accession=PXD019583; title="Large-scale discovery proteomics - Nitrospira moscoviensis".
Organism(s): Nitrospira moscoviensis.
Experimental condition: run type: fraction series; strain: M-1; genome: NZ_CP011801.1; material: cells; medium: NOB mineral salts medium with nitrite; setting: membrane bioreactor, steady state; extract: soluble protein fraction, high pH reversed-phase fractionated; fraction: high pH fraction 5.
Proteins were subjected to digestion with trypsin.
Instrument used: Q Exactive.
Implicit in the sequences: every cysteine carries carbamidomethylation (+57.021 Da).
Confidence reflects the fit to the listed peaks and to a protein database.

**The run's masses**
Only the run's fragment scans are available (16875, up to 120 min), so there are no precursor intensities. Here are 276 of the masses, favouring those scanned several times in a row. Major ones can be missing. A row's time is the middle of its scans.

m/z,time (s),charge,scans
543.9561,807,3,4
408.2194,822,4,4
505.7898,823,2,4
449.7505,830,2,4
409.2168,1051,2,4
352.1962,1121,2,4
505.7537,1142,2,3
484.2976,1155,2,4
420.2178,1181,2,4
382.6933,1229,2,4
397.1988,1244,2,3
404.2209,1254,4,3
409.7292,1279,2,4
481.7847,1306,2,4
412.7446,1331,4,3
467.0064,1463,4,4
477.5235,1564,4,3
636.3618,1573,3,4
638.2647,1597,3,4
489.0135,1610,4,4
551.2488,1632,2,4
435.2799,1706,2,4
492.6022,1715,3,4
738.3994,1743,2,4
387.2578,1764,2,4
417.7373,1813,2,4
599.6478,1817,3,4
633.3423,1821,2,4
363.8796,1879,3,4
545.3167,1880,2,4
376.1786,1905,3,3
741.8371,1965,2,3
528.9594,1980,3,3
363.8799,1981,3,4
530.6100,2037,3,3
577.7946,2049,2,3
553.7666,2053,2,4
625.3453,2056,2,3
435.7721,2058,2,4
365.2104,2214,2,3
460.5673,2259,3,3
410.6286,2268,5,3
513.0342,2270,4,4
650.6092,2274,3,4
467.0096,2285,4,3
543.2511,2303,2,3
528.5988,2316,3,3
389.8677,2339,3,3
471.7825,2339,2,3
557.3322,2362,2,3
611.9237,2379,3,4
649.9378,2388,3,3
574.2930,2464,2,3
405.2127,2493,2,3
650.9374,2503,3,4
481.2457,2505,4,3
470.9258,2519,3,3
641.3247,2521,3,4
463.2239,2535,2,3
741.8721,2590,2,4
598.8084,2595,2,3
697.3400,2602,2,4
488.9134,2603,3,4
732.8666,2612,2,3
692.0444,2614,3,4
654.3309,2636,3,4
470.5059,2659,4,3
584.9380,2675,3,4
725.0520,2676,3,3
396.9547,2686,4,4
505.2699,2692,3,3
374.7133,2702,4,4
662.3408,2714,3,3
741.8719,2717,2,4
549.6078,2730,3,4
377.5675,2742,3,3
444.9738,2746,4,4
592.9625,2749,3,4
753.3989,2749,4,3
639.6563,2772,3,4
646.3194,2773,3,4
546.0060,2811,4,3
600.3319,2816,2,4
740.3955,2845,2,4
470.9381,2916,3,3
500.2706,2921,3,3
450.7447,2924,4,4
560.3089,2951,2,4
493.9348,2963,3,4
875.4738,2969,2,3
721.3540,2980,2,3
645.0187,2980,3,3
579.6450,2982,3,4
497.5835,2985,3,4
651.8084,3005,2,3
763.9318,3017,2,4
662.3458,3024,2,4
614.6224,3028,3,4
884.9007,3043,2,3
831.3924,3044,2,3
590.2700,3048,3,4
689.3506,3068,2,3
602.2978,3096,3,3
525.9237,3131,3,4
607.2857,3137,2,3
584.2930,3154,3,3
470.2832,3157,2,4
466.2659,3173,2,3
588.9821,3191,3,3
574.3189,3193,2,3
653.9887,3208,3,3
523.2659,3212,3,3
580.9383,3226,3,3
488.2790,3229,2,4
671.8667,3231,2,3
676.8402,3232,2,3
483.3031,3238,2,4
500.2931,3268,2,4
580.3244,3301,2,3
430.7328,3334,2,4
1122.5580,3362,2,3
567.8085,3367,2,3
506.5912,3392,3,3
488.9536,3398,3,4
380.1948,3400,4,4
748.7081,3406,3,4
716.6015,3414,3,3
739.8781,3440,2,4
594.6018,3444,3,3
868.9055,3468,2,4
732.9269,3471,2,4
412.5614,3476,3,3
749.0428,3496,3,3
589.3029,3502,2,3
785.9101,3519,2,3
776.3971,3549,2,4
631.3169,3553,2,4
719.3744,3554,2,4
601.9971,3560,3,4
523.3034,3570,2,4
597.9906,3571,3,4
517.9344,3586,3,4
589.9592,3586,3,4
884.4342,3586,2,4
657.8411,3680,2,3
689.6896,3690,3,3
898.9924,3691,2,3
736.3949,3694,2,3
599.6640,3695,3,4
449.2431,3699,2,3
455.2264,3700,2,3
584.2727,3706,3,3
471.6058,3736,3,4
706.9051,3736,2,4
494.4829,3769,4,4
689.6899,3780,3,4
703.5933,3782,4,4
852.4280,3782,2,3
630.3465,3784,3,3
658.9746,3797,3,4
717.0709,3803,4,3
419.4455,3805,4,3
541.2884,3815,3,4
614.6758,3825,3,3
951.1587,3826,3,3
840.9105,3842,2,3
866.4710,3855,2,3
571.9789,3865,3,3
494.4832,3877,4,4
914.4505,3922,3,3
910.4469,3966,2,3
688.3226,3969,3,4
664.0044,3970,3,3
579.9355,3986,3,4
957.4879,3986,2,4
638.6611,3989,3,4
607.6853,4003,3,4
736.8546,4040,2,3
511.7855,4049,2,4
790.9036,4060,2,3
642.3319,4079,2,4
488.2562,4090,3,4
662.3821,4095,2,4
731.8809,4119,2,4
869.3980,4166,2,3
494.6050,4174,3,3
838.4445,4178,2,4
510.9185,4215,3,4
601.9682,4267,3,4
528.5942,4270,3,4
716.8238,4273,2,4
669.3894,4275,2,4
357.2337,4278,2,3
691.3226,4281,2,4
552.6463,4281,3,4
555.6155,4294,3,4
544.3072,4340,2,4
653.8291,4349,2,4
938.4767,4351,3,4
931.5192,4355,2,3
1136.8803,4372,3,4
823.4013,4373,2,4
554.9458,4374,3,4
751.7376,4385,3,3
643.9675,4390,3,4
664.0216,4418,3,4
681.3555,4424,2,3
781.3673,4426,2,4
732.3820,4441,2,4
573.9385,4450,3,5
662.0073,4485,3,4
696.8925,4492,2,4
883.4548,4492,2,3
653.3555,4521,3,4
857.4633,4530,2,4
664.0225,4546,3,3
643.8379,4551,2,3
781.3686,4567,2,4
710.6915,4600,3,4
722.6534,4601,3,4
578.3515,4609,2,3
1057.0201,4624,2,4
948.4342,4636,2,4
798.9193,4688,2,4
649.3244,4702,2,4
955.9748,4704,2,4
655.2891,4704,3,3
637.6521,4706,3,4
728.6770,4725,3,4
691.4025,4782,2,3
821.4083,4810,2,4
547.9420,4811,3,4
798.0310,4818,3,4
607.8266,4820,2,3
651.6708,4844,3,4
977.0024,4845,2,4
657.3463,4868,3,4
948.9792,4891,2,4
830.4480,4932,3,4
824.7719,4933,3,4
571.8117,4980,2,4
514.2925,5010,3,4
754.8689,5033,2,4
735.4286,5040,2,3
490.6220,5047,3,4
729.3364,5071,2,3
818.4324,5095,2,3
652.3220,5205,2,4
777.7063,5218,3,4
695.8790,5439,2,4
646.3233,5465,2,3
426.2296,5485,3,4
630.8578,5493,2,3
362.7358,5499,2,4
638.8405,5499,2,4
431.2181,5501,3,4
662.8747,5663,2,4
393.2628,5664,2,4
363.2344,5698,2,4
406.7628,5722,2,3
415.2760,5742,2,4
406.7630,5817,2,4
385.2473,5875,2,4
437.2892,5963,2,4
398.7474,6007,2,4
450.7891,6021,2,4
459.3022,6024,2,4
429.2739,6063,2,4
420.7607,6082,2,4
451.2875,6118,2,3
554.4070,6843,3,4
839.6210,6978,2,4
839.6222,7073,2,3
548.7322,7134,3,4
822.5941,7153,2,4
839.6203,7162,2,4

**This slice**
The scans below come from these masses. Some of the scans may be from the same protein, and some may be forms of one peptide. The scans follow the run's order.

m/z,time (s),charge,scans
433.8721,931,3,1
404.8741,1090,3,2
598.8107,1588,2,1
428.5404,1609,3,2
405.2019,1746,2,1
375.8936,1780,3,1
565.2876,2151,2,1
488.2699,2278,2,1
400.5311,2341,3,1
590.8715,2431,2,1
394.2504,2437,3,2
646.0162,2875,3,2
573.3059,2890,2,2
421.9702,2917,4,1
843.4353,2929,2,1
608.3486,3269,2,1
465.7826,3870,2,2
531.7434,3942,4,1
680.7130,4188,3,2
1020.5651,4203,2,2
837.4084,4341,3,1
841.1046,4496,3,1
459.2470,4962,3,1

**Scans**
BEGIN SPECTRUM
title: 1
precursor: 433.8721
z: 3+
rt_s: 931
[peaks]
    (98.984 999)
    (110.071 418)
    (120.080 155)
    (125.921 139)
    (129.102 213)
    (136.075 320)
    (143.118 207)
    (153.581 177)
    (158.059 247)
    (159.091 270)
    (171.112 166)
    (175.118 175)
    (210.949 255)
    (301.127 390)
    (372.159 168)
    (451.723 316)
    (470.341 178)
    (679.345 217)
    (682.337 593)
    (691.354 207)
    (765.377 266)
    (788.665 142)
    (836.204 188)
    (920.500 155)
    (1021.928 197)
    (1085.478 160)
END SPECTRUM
Matched peaks: y(1) +R 175.12 | y(5) 682.34 | b(2) +VA 171.11 | y(6)-CH4SO 765.38 | a(2) 143.12 | Imm-H 110.07 | Imm-Y 136.08
Assignment: VAYHM[Oxidation]PCHLR
Assignment confidence: probable, 90%
Protein: Putative Fe-S oxidoreductase (NITMOv2_4340, A0A0K2GIF4)

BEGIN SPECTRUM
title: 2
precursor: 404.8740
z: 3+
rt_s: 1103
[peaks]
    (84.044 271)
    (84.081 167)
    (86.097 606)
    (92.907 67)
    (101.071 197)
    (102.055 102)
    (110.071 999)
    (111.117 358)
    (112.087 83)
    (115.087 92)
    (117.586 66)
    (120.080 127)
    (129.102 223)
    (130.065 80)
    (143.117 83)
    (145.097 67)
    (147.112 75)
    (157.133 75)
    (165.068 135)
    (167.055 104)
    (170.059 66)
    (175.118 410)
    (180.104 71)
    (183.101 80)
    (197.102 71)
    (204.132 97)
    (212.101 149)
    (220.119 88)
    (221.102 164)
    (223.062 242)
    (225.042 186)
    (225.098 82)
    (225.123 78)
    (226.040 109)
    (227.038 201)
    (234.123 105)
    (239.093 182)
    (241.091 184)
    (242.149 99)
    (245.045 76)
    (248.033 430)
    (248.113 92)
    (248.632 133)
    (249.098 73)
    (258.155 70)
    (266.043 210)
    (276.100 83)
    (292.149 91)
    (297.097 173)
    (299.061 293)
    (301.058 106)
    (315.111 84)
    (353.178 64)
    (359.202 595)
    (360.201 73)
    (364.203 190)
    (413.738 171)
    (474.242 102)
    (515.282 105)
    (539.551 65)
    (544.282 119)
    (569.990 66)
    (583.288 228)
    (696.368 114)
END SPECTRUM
Matched peaks: y(1) +R 175.12 | y(3) +PS 359.20 | y(3)++ 180.10 | y(4)++ +H 248.63 | y(5) +S 583.29 | y(5)++ 292.15 | y(6) +L 696.37 | b(2) +M[Oxidation]Q 276.10 | b(2)-CH4SO 212.10 | Imm-Q-NH3 84.04 | Imm-L/I 86.10 | Imm-Q 101.07 | Imm-H 110.07 | Imm-R-NH3 112.09
Assignment: M[Oxidation]QIQLSHPSR
Assignment confidence: secure, 99%
Protein: Putative Thiamine biosynthesis protein ThiS (NITMOv2_3748, A0A0K2GH15)

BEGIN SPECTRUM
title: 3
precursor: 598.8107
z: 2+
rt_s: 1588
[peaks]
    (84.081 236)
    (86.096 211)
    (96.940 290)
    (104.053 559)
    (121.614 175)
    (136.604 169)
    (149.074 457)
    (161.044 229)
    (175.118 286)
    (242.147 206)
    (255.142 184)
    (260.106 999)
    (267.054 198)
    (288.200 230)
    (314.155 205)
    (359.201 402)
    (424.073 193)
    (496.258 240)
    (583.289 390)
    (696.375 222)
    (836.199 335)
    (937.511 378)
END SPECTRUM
Against scan 2, the neutral mass is about 15.99 Da lighter. Recurring here: that scan's y(1), y(3), y(5) and y(6). Moved by the same mass: that scan's b(2) to 260.11.
Matched peaks: y(1) +R 175.12 | y(3) +PS 359.20 | y(4) +H 496.26 | y(5) +S 583.29 | y(6) +L 696.38 | y(8) +IQ 937.51 | b(2) +MQ 260.11 | internal-QI 242.15 | Imm-L/I 86.10 | Imm-M 104.05
Assignment: MQIQLSHPSR
Assignment confidence: secure, 99%
Protein: Putative Thiamine biosynthesis protein ThiS (NITMOv2_3748, A0A0K2GH15)

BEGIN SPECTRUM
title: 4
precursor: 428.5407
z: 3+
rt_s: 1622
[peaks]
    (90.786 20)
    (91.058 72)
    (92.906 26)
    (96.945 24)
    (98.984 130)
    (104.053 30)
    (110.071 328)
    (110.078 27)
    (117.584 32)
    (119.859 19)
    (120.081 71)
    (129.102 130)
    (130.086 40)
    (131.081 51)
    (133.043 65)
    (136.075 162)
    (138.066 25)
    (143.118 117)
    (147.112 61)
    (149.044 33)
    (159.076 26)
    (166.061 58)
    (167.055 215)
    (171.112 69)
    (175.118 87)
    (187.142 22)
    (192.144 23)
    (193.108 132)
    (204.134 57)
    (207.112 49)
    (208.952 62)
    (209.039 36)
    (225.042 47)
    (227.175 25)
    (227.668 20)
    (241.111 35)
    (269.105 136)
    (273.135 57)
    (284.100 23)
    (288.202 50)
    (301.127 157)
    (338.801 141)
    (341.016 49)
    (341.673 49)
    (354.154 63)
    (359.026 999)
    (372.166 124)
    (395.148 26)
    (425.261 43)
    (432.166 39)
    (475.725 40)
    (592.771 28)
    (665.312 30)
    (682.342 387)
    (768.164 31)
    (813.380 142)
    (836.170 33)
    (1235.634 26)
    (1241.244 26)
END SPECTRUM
Relative to scan 1, the neutral mass is about 15.99 Da lighter. Shared peaks include scan 1's b(2), y(1) and y(5).
Matched peaks: y(1) +R 175.12 | y(2) +L 288.20 | y(3) +H 425.26 | y(5) +PC 682.34 | y(5)++ 341.67 | y(6) +M 813.38 | y(7)++ +H 475.73 | y(9)++ +AY 592.77 | b(2) +VA 171.11 | y(5)-NH3 665.31 | a(2) 143.12 | internal-AYH 372.17 | internal-PCH 395.15 | internal-YHM 432.17 | Imm-M 104.05 | Imm-H 110.07 | Imm-C(cam) 133.04 | Imm-Y 136.08
Assignment: VAYHMPCHLR
Assignment confidence: secure, 99%
Protein: Putative Fe-S oxidoreductase (NITMOv2_4340, A0A0K2GIF4)

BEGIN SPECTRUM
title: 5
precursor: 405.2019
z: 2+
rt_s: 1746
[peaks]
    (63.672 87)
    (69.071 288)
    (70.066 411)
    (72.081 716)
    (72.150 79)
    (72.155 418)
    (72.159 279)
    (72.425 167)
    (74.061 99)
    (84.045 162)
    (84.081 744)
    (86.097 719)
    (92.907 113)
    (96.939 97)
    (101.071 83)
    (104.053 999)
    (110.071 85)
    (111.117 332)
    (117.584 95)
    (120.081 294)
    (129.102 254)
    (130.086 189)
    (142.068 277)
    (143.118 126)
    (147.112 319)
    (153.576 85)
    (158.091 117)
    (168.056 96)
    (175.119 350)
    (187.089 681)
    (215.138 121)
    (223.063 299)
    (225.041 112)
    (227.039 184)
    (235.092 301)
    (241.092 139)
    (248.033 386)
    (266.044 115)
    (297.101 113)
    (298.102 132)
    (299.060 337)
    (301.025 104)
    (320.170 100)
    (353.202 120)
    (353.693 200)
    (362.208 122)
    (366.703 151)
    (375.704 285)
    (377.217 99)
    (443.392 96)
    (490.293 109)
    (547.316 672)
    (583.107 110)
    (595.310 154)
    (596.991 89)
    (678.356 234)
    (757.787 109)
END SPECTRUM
Matched peaks: y(1) +R 175.12 | y(3) +TT 377.22 | y(4) +L 490.29 | y(5) +G 547.32 | y(6) +M 678.36 | y(1)-NH3 158.09 | a(2) 235.09 | Imm-T 74.06 | Imm-L/I 86.10 | Imm-M 104.05
Assignment: MMGLTTR
Assignment confidence: secure, 99%
Protein: Probable inorganic carbon transporter subunit DabA (dabA, A0A0K2GK39)

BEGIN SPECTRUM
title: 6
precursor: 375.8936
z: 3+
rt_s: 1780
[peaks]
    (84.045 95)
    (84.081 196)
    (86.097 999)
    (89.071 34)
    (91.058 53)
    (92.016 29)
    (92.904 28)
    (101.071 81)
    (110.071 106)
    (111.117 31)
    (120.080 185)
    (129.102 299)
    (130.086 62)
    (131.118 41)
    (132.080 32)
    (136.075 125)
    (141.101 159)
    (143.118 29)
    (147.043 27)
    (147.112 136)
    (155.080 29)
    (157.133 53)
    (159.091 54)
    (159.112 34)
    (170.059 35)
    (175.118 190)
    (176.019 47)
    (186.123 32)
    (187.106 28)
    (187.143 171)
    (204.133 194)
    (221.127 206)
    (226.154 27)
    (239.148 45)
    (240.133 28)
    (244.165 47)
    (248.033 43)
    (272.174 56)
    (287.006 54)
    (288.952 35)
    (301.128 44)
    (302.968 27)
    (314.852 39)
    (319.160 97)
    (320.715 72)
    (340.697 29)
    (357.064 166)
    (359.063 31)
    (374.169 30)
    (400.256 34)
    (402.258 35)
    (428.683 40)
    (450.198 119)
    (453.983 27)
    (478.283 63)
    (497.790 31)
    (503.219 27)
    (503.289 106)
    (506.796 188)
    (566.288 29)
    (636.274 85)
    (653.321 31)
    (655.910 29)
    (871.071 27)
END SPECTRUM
Matched peaks: y(1) +R 175.12 | y(5)++ 320.72 | y(8)++ +SVE 478.28 | y(9)++ +G 506.80 | y(9)-H2O++ 497.79 | b(3)-H2O 240.13 | a(2) 143.12 | Imm-E-H2O 84.05 | Imm-L/I 86.10
Assignment: IGSVEVRPLR
Assignment confidence: probable, 90%
Protein: YCII-related domain-containing protein (NITMOv2_0452, A0A0K2G7F5)

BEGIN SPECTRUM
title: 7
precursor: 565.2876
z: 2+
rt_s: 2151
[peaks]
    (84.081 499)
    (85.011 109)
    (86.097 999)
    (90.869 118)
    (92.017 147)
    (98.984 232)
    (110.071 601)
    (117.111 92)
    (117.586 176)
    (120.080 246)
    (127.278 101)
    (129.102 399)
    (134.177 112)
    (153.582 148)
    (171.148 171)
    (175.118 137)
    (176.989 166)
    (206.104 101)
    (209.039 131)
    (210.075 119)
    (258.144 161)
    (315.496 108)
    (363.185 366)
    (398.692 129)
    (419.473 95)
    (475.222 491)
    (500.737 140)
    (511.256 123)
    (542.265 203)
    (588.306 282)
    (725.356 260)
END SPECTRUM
Matched peaks: y(1) +R 175.12 | y(5) 475.22 | y(6) +L 588.31 | y(7) +H 725.36 | y(7)++ 363.19 | b(3) +SGL 258.14 | b(5) +FH 542.27 | Imm-L/I 86.10 | Imm-H 110.07 | Imm-F 120.08
Assignment: SGLFHLGGGER
Assignment confidence: secure, 99%
Protein: dTDP-4-dehydrorhamnose reductase (NITMOv2_4840, A0A0K2GJS6)

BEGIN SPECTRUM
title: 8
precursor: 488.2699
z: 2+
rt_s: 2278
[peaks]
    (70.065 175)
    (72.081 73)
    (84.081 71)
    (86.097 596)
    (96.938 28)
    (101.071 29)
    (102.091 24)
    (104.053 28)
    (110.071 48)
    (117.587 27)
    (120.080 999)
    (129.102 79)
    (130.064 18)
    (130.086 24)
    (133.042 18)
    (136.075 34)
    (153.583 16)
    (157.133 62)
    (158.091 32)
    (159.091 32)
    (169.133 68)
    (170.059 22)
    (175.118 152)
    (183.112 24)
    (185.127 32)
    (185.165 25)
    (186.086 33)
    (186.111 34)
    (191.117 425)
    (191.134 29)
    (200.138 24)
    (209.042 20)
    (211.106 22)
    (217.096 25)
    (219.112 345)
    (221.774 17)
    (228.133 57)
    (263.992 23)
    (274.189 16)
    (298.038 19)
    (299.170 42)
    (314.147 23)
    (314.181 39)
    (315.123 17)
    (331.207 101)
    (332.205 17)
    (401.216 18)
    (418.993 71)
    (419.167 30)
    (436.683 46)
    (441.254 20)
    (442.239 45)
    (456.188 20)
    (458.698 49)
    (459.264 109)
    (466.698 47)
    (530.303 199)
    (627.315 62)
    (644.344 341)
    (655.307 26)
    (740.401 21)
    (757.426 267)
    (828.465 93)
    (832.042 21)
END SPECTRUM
Matched peaks: y(1) +R 175.12 | y(2) +V 274.19 | y(3) +G 331.21 | y(4) +Q 459.26 | y(5) +A 530.30 | y(6) +N 644.34 | y(7) +L 757.43 | y(8) +A 828.47 | b(2) +FA 219.11 | y(1)-NH3 158.09 | y(4)-H2O 441.25 | y(4)-NH3 442.24 | y(7)-NH3 740.40 | b(3)-H2O 314.18 | a(2) 191.12 | internal-AL-CO 157.13 | internal-AL 185.13 | internal-NA 186.09 | internal-LN-CO 200.14 | internal-LN 228.13 | internal-ALN 299.17 | internal-NAQ 314.15 | Imm-V 72.08 | Imm-L/I 86.10 | Imm-Q 101.07 | Imm-F 120.08
Assignment: FALNAQGVR
Assignment confidence: secure, 99%
Protein: Inositol-1-monophosphatase (NITMOv2_0041, A0A0K2G6C9)

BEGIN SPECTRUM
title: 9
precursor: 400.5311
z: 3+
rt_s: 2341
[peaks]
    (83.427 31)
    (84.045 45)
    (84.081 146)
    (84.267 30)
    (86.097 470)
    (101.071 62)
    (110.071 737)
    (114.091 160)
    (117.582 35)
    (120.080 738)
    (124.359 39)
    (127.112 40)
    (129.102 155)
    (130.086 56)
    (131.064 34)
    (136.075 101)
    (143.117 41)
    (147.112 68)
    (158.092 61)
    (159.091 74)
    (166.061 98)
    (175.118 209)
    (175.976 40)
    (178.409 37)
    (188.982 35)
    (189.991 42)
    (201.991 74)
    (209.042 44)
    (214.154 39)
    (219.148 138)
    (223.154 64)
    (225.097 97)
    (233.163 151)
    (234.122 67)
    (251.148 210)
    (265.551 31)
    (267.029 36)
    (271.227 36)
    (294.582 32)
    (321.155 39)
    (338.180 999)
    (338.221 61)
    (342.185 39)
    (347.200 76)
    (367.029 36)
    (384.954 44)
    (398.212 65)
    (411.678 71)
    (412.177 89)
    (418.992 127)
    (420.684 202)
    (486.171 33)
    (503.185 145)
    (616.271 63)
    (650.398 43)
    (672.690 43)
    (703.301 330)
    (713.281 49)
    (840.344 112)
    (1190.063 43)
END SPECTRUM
Matched peaks: y(1) +R 175.12 | y(2) +Y 338.18 | y(4) +YD 616.27 | y(5) +S 703.30 | y(6)++ +H 420.68 | y(1)-NH3 158.09 | y(2)-NH3 321.16 | y(6)-H2O++ 411.68 | a(2) 219.15 | internal-LH-CO 223.15 | internal-HS 225.10 | internal-LH 251.15 | internal-HSYD 503.19 | Imm-L/I 86.10 | Imm-H 110.07 | Imm-F 120.08 | Imm-Y 136.08
Assignment: VFLHSYDYR
Assignment confidence: secure, 99%
Protein: Probable inorganic carbon transporter subunit DabA (dabA, A0A0K2GK39)

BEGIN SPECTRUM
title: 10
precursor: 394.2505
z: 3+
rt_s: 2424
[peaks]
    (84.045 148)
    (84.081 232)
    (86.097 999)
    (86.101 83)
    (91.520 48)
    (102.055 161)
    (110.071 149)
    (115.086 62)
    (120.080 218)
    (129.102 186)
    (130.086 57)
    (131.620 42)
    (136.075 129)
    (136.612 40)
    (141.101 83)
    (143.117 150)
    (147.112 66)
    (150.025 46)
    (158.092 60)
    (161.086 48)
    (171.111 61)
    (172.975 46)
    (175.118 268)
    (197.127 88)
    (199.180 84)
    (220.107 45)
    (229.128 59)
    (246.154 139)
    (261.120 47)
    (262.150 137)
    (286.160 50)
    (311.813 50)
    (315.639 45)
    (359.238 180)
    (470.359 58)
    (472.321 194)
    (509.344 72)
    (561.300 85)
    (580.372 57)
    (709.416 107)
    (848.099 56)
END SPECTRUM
Matched peaks: y(1) +R 175.12 | y(2) +A 246.15 | y(3) +I 359.24 | y(4) +L 472.32 | b(5) 509.34 | b(6) +A 580.37 | b(7) +E 709.42 | y(1)-NH3 158.09 | y(2)-NH3 229.13 | internal-PV 197.13 | Imm-E-H2O 84.05 | Imm-K-NH3 84.08 | Imm-L/I 86.10 | Imm-E 102.06
Assignment: KPVIAAELIAR
Assignment confidence: secure, 99%
Protein: Putative Response regulator, CheY-like (NITMOv2_2130, A0A0K2GD68)

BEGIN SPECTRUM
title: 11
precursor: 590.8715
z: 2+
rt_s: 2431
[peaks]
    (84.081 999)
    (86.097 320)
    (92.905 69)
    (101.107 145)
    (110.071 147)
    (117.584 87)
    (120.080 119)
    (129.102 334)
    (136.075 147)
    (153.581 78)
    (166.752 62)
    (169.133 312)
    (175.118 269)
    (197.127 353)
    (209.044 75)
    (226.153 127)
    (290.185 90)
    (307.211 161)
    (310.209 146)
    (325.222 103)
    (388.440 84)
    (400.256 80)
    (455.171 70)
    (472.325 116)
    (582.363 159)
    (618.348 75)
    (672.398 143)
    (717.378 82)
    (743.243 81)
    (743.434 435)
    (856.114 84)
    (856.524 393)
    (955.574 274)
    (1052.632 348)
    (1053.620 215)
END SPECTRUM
Matched peaks: y(1) +R 175.12 | y(4) +LIA 472.33 | y(6) +AE 672.40 | y(7) +A 743.43 | y(8) +I 856.52 | y(9) +V 955.57 | y(10) +P 1052.63 | b(2) +KP 226.15 | b(3) +V 325.22 | b(3)-H2O 307.21 | a(1) 101.11 | parent-NH3++ 582.36 | internal-PV-CO 169.13 | internal-PV 197.13 | internal-PVI 310.21 | Imm-K-NH3 84.08 | Imm-L/I 86.10
Assignment: KPVIAAELIAR
Assignment confidence: secure, 99%
Protein: Putative Response regulator, CheY-like (NITMOv2_2130, A0A0K2GD68)

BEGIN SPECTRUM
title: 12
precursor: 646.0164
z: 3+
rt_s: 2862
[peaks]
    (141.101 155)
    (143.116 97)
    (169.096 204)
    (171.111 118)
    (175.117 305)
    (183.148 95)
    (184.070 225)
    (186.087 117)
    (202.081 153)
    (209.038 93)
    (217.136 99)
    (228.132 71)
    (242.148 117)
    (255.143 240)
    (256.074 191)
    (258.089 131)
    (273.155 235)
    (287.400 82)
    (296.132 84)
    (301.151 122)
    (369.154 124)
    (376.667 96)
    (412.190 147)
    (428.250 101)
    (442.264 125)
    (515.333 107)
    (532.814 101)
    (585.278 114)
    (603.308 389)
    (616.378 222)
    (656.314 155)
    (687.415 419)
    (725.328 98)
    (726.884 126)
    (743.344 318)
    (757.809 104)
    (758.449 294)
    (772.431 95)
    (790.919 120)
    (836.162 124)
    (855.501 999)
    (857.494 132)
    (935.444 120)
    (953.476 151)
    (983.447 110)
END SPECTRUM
Matched peaks: y(1) +R 175.12 | y(5) 515.33 | y(6) +T 616.38 | y(7) +A 687.42 | y(8) +A 758.45 | y(9) +P 855.50 | y(9)++ 428.25 | b(2) +GQ 186.09 | b(5) +YVH 585.28 | b(6) +A 656.31 | b(7) +S 743.34 | b(9) +PL 953.48 | b(7)-H2O 725.33 | b(8)-NH3++ 412.19 | internal-PA-CO 141.10 | internal-PA 169.10 | internal-LQ 242.15 | internal-HAS 296.13 | internal-AATG 301.15
Assignment: GQYVHASPLQPAATGAIVR
Assignment confidence: secure, 99%
Protein: YCII-related domain-containing protein (NITMOv2_0452, A0A0K2G7F5)

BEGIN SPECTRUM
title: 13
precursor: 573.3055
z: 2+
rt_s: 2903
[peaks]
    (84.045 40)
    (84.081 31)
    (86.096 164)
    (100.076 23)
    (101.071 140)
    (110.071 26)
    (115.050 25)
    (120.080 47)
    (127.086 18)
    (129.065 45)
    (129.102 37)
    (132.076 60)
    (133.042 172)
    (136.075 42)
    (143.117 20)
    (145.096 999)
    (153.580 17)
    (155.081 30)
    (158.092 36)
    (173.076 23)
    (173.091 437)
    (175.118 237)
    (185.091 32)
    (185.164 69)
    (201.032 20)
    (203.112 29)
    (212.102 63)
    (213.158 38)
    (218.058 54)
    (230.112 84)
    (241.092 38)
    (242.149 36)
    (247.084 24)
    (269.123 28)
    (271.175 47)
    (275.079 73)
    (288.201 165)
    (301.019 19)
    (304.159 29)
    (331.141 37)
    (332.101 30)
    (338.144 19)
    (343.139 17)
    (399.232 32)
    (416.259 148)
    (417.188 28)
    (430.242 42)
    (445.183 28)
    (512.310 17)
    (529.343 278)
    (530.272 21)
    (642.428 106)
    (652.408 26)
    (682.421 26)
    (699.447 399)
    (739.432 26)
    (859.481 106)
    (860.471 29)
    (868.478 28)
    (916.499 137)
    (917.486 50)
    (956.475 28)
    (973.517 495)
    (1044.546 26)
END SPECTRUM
Matched peaks: y(1) +R 175.12 | y(2) +L 288.20 | y(3) +Q 416.26 | y(4) +L 529.34 | y(5) +L 642.43 | y(6) +G 699.45 | y(7) +C 859.48 | y(7)++ 430.24 | y(8) +G 916.50 | y(9) +G 973.52 | y(10) +A 1044.55 | b(2) +TA 173.09 | b(3) +G 230.11 | y(1)-NH3 158.09 | y(2)-NH3 271.18 | y(3)-NH3 399.23 | y(6)-NH3 682.42 | b(2)-H2O 155.08 | b(3)-H2O 212.10 | b(4)-H2O 269.12 | a(2) 145.10 | internal-GG 115.05 | internal-AG 129.07 | internal-GC 218.06 | internal-LQ 242.15 | internal-GGC 275.08 | internal-CGL 331.14 | internal-GGCG 332.10 | Imm-Q-NH3 84.05 | Imm-L/I 86.10 | Imm-Q 101.07 | Imm-C(cam) 133.04
Assignment: TAGGCGLLQLR
Assignment confidence: secure, 99%
Protein: C-methyltransferase (NITMOv2_3502, A0A0K2GGB2)

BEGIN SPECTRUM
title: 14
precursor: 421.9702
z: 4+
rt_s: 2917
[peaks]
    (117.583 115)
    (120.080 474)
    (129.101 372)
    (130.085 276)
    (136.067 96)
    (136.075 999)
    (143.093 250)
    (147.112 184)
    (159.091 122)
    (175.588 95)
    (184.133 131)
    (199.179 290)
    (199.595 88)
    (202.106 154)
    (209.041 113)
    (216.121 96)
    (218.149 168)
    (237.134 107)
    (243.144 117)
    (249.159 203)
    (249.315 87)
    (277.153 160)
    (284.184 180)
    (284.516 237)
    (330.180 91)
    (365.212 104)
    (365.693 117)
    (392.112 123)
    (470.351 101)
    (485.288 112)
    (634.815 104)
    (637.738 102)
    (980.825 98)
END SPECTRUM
Matched peaks: y(1) +K 147.11 | y(2) +A 218.15 | y(3) +F 365.21 | b(2) +YL 277.15 | y(1)-H2O 129.10 | y(1)-NH3 130.09 | a(2) 249.16 | internal-VH 237.13 | Imm-F 120.08 | Imm-Y 136.08
Assignment: YLLLVHHDEEAFAK
Assignment confidence: probable, 90%
Protein: YCII-related domain-containing protein (NITMOv2_0452, A0A0K2G7F5)

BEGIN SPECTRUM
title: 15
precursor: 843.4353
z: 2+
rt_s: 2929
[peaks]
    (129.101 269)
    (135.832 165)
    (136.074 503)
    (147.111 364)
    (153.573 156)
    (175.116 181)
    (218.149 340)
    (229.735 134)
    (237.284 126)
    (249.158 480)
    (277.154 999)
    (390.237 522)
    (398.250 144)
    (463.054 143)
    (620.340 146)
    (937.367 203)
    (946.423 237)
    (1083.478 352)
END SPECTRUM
Matched peaks: y(1) +K 147.11 | y(2) +A 218.15 | y(8) 946.42 | y(9) +H 1083.48 | b(2) +YL 277.15 | b(3) +L 390.24 | y(1)-H2O 129.10 | a(2) 249.16 | Imm-Y 136.07
Assignment: YLLLVHHDEEAFAK isolated at M+1
Assignment confidence: probable, 90%
Protein: YCII-related domain-containing protein (NITMOv2_0452, A0A0K2G7F5)

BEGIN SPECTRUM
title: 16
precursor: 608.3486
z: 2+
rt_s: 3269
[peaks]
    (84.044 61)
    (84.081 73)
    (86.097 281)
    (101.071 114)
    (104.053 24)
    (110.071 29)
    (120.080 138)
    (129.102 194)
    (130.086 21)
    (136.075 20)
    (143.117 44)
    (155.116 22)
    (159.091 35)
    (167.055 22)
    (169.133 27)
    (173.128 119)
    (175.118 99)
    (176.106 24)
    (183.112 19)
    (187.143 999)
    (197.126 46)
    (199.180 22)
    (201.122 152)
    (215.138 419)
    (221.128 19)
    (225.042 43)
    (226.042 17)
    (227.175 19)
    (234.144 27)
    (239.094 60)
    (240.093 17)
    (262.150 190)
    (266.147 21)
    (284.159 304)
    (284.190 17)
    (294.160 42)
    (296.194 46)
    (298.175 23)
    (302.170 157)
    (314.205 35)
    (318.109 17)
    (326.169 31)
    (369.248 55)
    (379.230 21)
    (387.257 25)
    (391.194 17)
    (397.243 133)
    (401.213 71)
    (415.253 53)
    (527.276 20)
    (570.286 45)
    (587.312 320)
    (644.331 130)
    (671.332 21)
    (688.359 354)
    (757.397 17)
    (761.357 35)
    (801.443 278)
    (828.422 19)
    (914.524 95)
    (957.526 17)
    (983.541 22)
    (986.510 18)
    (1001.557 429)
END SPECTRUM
Matched peaks: y(1) +R 175.12 | y(2) +S 262.15 | y(3) +E 391.19 | y(5) +PV 587.31 | y(5)++ 294.16 | y(6) +T 688.36 | y(7) +I 801.44 | y(8) +L 914.52 | y(9) +S 1001.56 | b(2) +TL 215.14 | b(3) +S 302.17 | b(4) +L 415.25 | y(5)-NH3 570.29 | y(6)-NH3 671.33 | y(9)-H2O 983.54 | b(2)-H2O 197.13 | b(3)-H2O 284.16 | b(4)-H2O 397.24 | a(2) 187.14 | a(4) 387.26 | internal-LS-CO 173.13 | internal-LS-H2O 183.11 | internal-LI-CO 199.18 | internal-LS 201.12 | internal-LI 227.18 | internal-LSL-H2O 296.19 | internal-TPV 298.18 | internal-LSL 314.21 | internal-PVE 326.17 | Imm-E-H2O 84.04 | Imm-L/I 86.10
Assignment: TLSLITPVESR
Assignment confidence: secure, 99%
Protein: Putative Fe-S oxidoreductase (NITMOv2_4340, A0A0K2GIF4)

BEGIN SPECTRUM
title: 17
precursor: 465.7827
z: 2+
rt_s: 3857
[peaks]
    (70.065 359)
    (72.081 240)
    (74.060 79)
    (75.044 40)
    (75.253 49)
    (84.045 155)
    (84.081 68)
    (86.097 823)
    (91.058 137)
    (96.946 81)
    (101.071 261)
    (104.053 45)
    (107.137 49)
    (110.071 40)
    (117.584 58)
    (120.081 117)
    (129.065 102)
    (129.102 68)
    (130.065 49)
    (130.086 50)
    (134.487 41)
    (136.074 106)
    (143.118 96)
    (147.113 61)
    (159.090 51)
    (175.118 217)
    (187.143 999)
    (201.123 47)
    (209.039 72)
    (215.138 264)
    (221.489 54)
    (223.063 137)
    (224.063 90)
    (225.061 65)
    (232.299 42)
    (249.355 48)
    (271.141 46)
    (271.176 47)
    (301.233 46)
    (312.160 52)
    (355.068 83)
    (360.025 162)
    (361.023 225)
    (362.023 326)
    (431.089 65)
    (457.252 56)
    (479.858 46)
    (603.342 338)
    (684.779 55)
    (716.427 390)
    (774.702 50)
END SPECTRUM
Matched peaks: y(1) +R 175.12 | y(5) 603.34 | y(6) +L 716.43 | b(2) +TL 215.14 | y(2)-NH3 271.18 | a(1) 74.06 | a(2) 187.14 | internal-LS 201.12 | Imm-V 72.08 | Imm-E-H2O 84.05 | Imm-L/I 86.10
Assignment: TLLSEVLR
Assignment confidence: probable, 85%
Competing matches: something else [outside chance, 15%]
Protein: Putative Response regulator, CheY-like (NITMOv2_2130, A0A0K2GD68)

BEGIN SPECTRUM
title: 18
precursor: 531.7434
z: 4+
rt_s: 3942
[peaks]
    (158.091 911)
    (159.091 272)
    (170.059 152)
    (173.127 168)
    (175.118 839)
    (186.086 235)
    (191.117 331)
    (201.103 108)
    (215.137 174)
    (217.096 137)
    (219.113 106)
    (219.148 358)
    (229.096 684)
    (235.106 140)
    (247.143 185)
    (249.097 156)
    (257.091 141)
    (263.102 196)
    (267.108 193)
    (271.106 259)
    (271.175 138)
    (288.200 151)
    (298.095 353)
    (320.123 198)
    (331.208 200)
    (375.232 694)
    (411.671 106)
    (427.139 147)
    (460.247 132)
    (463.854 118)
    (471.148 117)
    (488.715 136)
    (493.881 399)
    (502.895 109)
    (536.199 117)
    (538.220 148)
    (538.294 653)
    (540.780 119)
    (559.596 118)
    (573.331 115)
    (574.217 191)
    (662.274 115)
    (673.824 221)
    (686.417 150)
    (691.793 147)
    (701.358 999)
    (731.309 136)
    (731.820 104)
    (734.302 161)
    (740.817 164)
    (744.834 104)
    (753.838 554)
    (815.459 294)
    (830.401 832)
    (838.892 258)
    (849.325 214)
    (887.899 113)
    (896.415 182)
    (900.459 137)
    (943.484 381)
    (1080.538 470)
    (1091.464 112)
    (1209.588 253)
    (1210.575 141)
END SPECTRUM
Matched peaks: y(1) +R 175.12 | y(2) +L 288.20 | y(3) +S 375.23 | y(4) +Y 538.29 | y(5) +Y 701.36 | y(6) +E 830.40 | y(7) +L 943.48 | y(8) +H 1080.54 | y(8)++ 540.78 | y(9) +E 1209.59 | y(10)++ +H 673.82 | y(11)++ +C 753.84 | y(11)+++ 502.90 | y(13)++ +GI 838.89 | y(13)+++ 559.60 | b(2) +NA 186.09 | y(2)-NH3 271.18 | y(11)-H2O++ 744.83 | y(14)-NH3++ 887.90 | a(2) 158.09 | internal-AF-CO 191.12 | internal-AF 219.11 | internal-FD-CO 235.11 | internal-HE-H2O 249.10 | internal-FD 263.10 | internal-HE 267.11 | internal-CH 298.10 | internal-FDG 320.12 | internal-CHE 427.14
Assignment: NAFDGICHEHLEYYSLR
Assignment confidence: secure, 99%
Protein: C-methyltransferase (NITMOv2_3502, A0A0K2GGB2)

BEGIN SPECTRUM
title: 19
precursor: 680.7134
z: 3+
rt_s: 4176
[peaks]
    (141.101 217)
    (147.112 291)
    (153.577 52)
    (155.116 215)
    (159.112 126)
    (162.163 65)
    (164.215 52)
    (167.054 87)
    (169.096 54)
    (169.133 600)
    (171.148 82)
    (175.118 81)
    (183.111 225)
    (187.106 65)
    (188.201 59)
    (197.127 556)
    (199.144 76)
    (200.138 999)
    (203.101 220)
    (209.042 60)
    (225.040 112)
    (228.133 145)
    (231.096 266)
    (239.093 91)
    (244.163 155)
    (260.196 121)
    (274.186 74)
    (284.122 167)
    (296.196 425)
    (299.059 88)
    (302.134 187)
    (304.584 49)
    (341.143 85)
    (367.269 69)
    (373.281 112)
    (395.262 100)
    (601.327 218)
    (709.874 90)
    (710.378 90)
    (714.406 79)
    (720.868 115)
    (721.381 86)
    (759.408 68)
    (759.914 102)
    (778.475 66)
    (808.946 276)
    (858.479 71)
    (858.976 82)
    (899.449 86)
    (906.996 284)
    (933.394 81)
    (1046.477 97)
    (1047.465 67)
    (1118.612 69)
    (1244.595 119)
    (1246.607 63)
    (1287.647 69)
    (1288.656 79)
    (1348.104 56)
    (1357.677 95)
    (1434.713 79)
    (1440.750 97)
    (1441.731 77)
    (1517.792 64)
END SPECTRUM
Matched peaks: y(1) +K 147.11 | y(2) +I 260.20 | y(3) +L 373.28 | y(12)++ 709.87 | y(13) +V 1517.79 | y(13)++ 759.41 | y(14)++ +V 808.95 | y(15)++ +V 858.48 | y(16)++ +P 907.00 | b(2) +NI 228.13 | y(11)-H2O 1287.65 | a(2) 200.14 | internal-PVV 296.20 | internal-PVVV 395.26 | y(12)++ iso1 710.38 | y(13)++ iso1 759.91 | y(15)++ iso1 858.98 | y(11)-H2O iso1 1288.66
Assignment: NIPVVVLTSSREEQDLIK
Assignment confidence: probable, 90%
Protein: Response regulator receiver protein (NITMOv2_2679, A0A0K2GDQ9)

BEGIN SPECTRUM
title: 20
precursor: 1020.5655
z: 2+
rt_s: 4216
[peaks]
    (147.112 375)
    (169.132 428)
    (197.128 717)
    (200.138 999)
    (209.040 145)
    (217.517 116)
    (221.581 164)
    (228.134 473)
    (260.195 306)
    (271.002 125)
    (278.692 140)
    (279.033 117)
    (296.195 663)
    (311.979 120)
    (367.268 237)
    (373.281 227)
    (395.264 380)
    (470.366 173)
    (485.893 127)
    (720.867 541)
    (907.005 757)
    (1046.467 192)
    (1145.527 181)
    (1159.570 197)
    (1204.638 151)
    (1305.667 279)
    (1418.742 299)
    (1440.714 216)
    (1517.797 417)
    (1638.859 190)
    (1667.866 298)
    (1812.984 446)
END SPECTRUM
The same neutral mass as scan 19, in a different charge state. The peaks in common include scan 19's b(2), y(1), y(2), y(3), y(13) and y(16)++.
Matched peaks: y(1) +K 147.11 | y(2) +I 260.20 | y(3) +L 373.28 | y(10) 1204.64 | y(11) +T 1305.67 | y(12) +L 1418.74 | y(13) +V 1517.80 | y(16) +PVV 1812.98 | y(16)++ 907.01 | b(2) +NI 228.13 | b(15) 1667.87 | a(2) 200.14 | internal-PV-CO 169.13 | internal-PV 197.13 | internal-PVV 296.20 | internal-PVVV 395.26
Assignment: NIPVVVLTSSREEQDLIK
Assignment confidence: probable, 90%
Protein: Response regulator receiver protein (NITMOv2_2679, A0A0K2GDQ9)

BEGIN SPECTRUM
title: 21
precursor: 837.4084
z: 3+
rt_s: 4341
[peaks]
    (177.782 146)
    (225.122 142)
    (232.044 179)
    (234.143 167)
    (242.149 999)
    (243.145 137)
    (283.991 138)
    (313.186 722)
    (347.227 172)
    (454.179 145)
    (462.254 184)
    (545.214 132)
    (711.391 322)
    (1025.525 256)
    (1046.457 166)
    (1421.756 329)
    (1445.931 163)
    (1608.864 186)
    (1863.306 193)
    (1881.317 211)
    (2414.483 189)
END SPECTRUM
Matched peaks: y(2) +SK 234.14 | y(3) +L 347.23 | y(4) +D 462.25 | y(10) 1025.53 | y(14) 1421.76 | y(14)++ 711.39 | b(2) +LQ 242.15 | b(3) +A 313.19 | b(2)-NH3 225.12
Assignment: LQALN[Deamidated]GDGGM[Oxidation]DPSLVNAGHALDLSK
Assignment confidence: probable, 85%
Competing matches: something else [outside chance, 15%]
Protein: Probable inorganic carbon transporter subunit DabA (dabA, A0A0K2GK39)

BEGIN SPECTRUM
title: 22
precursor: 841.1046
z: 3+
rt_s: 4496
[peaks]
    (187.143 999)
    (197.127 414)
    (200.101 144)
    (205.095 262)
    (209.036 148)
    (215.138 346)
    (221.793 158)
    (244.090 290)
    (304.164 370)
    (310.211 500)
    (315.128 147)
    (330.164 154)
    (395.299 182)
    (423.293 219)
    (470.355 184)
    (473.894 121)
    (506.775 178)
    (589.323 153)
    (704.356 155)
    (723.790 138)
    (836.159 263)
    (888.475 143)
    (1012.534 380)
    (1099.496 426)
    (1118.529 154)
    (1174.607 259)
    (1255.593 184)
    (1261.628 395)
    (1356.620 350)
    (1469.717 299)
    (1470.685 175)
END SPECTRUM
Matched peaks: y(10) 1099.50 | y(12) +GV 1255.59 | y(13) +T 1356.62 | y(14) +L 1469.72 | b(2) +TL 215.14 | b(3) +D 330.16 | b(2)-H2O 197.13 | a(2) 187.14 | internal-PVI 310.21 | internal-DQA 315.13 | internal-PVII 423.29
Assignment: TLDQATPVIILTGVGTEEHEAQAK
Assignment confidence: probable, 90%
Protein: Putative transcriptional regulator ycf27 (NITMOv2_0301, A0A0K2G794)

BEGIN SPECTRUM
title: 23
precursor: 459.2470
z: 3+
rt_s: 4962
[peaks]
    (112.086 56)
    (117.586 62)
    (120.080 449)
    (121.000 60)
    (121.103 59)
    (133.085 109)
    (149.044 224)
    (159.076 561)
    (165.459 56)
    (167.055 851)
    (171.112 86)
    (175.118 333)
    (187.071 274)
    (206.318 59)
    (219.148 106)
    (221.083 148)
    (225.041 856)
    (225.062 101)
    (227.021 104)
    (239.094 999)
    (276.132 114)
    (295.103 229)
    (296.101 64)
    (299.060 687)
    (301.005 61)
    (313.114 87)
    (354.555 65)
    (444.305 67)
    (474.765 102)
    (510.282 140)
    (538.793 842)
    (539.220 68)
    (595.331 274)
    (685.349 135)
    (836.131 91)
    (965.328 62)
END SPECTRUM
Matched peaks: y(1) +R 175.12 | y(3) +LR 444.31 | y(7)++ 474.77 | y(8)++ +A 510.28 | y(9)++ +G 538.79 | y(10)++ +L 595.33 | b(2) +DA 187.07 | y(5)-NH3 685.35 | a(2) 159.08 | internal-GAF 276.13 | Imm-R-NH3 112.09 | Imm-F 120.08
Assignment: DALGAFVEELRR
Assignment confidence: secure, 99%
Protein: Probable inorganic carbon transporter subunit DabA (dabA, A0A0K2GK39)

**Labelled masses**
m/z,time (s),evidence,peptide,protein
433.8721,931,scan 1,VAYHM[Oxidation]PCHLR,Putative Fe-S oxidoreductase (A0A0K2GIF4)
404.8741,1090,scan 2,M[Oxidation]QIQLSHPSR,Putative Thiamine biosynthesis protein ThiS (A0A0K2GH15)
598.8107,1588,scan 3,MQIQLSHPSR,Putative Thiamine biosynthesis protein ThiS (A0A0K2GH15)
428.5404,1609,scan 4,VAYHMPCHLR,Putative Fe-S oxidoreductase (A0A0K2GIF4)
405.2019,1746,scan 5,MMGLTTR,dabA
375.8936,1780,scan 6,IGSVEVRPLR,YCII-related domain-containing protein (A0A0K2G7F5)
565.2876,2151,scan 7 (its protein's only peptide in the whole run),SGLFHLGGGER,dTDP-4-dehydrorhamnose reductase (A0A0K2GJS6) (rests on one peptide)
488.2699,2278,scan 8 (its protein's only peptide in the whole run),FALNAQGVR,Inositol-1-monophosphatase (A0A0K2G6C9) (rests on one peptide)
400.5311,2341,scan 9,VFLHSYDYR,dabA
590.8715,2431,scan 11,KPVIAAELIAR,"Putative Response regulator, CheY-like (A0A0K2GD68)"
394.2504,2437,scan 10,KPVIAAELIAR,"Putative Response regulator, CheY-like (A0A0K2GD68)"
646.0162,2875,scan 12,GQYVHASPLQPAATGAIVR,YCII-related domain-containing protein (A0A0K2G7F5)
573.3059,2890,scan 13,TAGGCGLLQLR,C-methyltransferase (A0A0K2GGB2)
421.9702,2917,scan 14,YLLLVHHDEEAFAK,YCII-related domain-containing protein (A0A0K2G7F5)
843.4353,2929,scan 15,YLLLVHHDEEAFAK isolated at M+1,YCII-related domain-containing protein (A0A0K2G7F5)
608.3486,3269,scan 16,TLSLITPVESR,Putative Fe-S oxidoreductase (A0A0K2GIF4)
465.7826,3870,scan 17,TLLSEVLR,"Putative Response regulator, CheY-like (A0A0K2GD68)"
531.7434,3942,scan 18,NAFDGICHEHLEYYSLR,C-methyltransferase (A0A0K2GGB2)
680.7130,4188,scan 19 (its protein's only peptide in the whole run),NIPVVVLTSSREEQDLIK,Response regulator receiver protein (A0A0K2GDQ9) (rests on one peptide)
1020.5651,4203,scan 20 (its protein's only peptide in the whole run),NIPVVVLTSSREEQDLIK,Response regulator receiver protein (A0A0K2GDQ9) (rests on one peptide)
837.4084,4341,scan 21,LQALN[Deamidated]GDGGM[Oxidation]DPSLVNAGHALDLSK,dabA
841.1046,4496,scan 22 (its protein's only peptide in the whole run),TLDQATPVIILTGVGTEEHEAQAK,Putative transcriptional regulator ycf27 (A0A0K2G794) (rests on one peptide)
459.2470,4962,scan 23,DALGAFVEELRR,dabA

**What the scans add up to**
- Scans 1, 4 and 16: 2 peptides of Putative Fe-S oxidoreductase (NITMOv2_4340, A0A0K2GIF4). These scans cover residues 3-13 and 314-323 of its 432 residues.
- Scans 5, 9, 21 and 23: 4 peptides of Probable inorganic carbon transporter subunit DabA (dabA, A0A0K2GK39). These scans cover residues 677-713, 749-755 and 926-934 of its 1079 residues.
- Scans 6, 12, 14 and 15: 3 peptides of YCII-related domain-containing protein (NITMOv2_0452, A0A0K2G7F5). These scans cover residues 3-16, 40-58 and 104-113 of its 121 residues.
- Scans 10, 11 and 17: 2 peptides of Putative Response regulator, CheY-like (NITMOv2_2130, A0A0K2GD68). These scans cover residues 14-21 and 110-120 of its 210 residues.
- Scans 13 and 18: 2 peptides of C-methyltransferase (NITMOv2_3502, A0A0K2GGB2). These scans cover residues 56-66 and 217-233 of its 425 residues.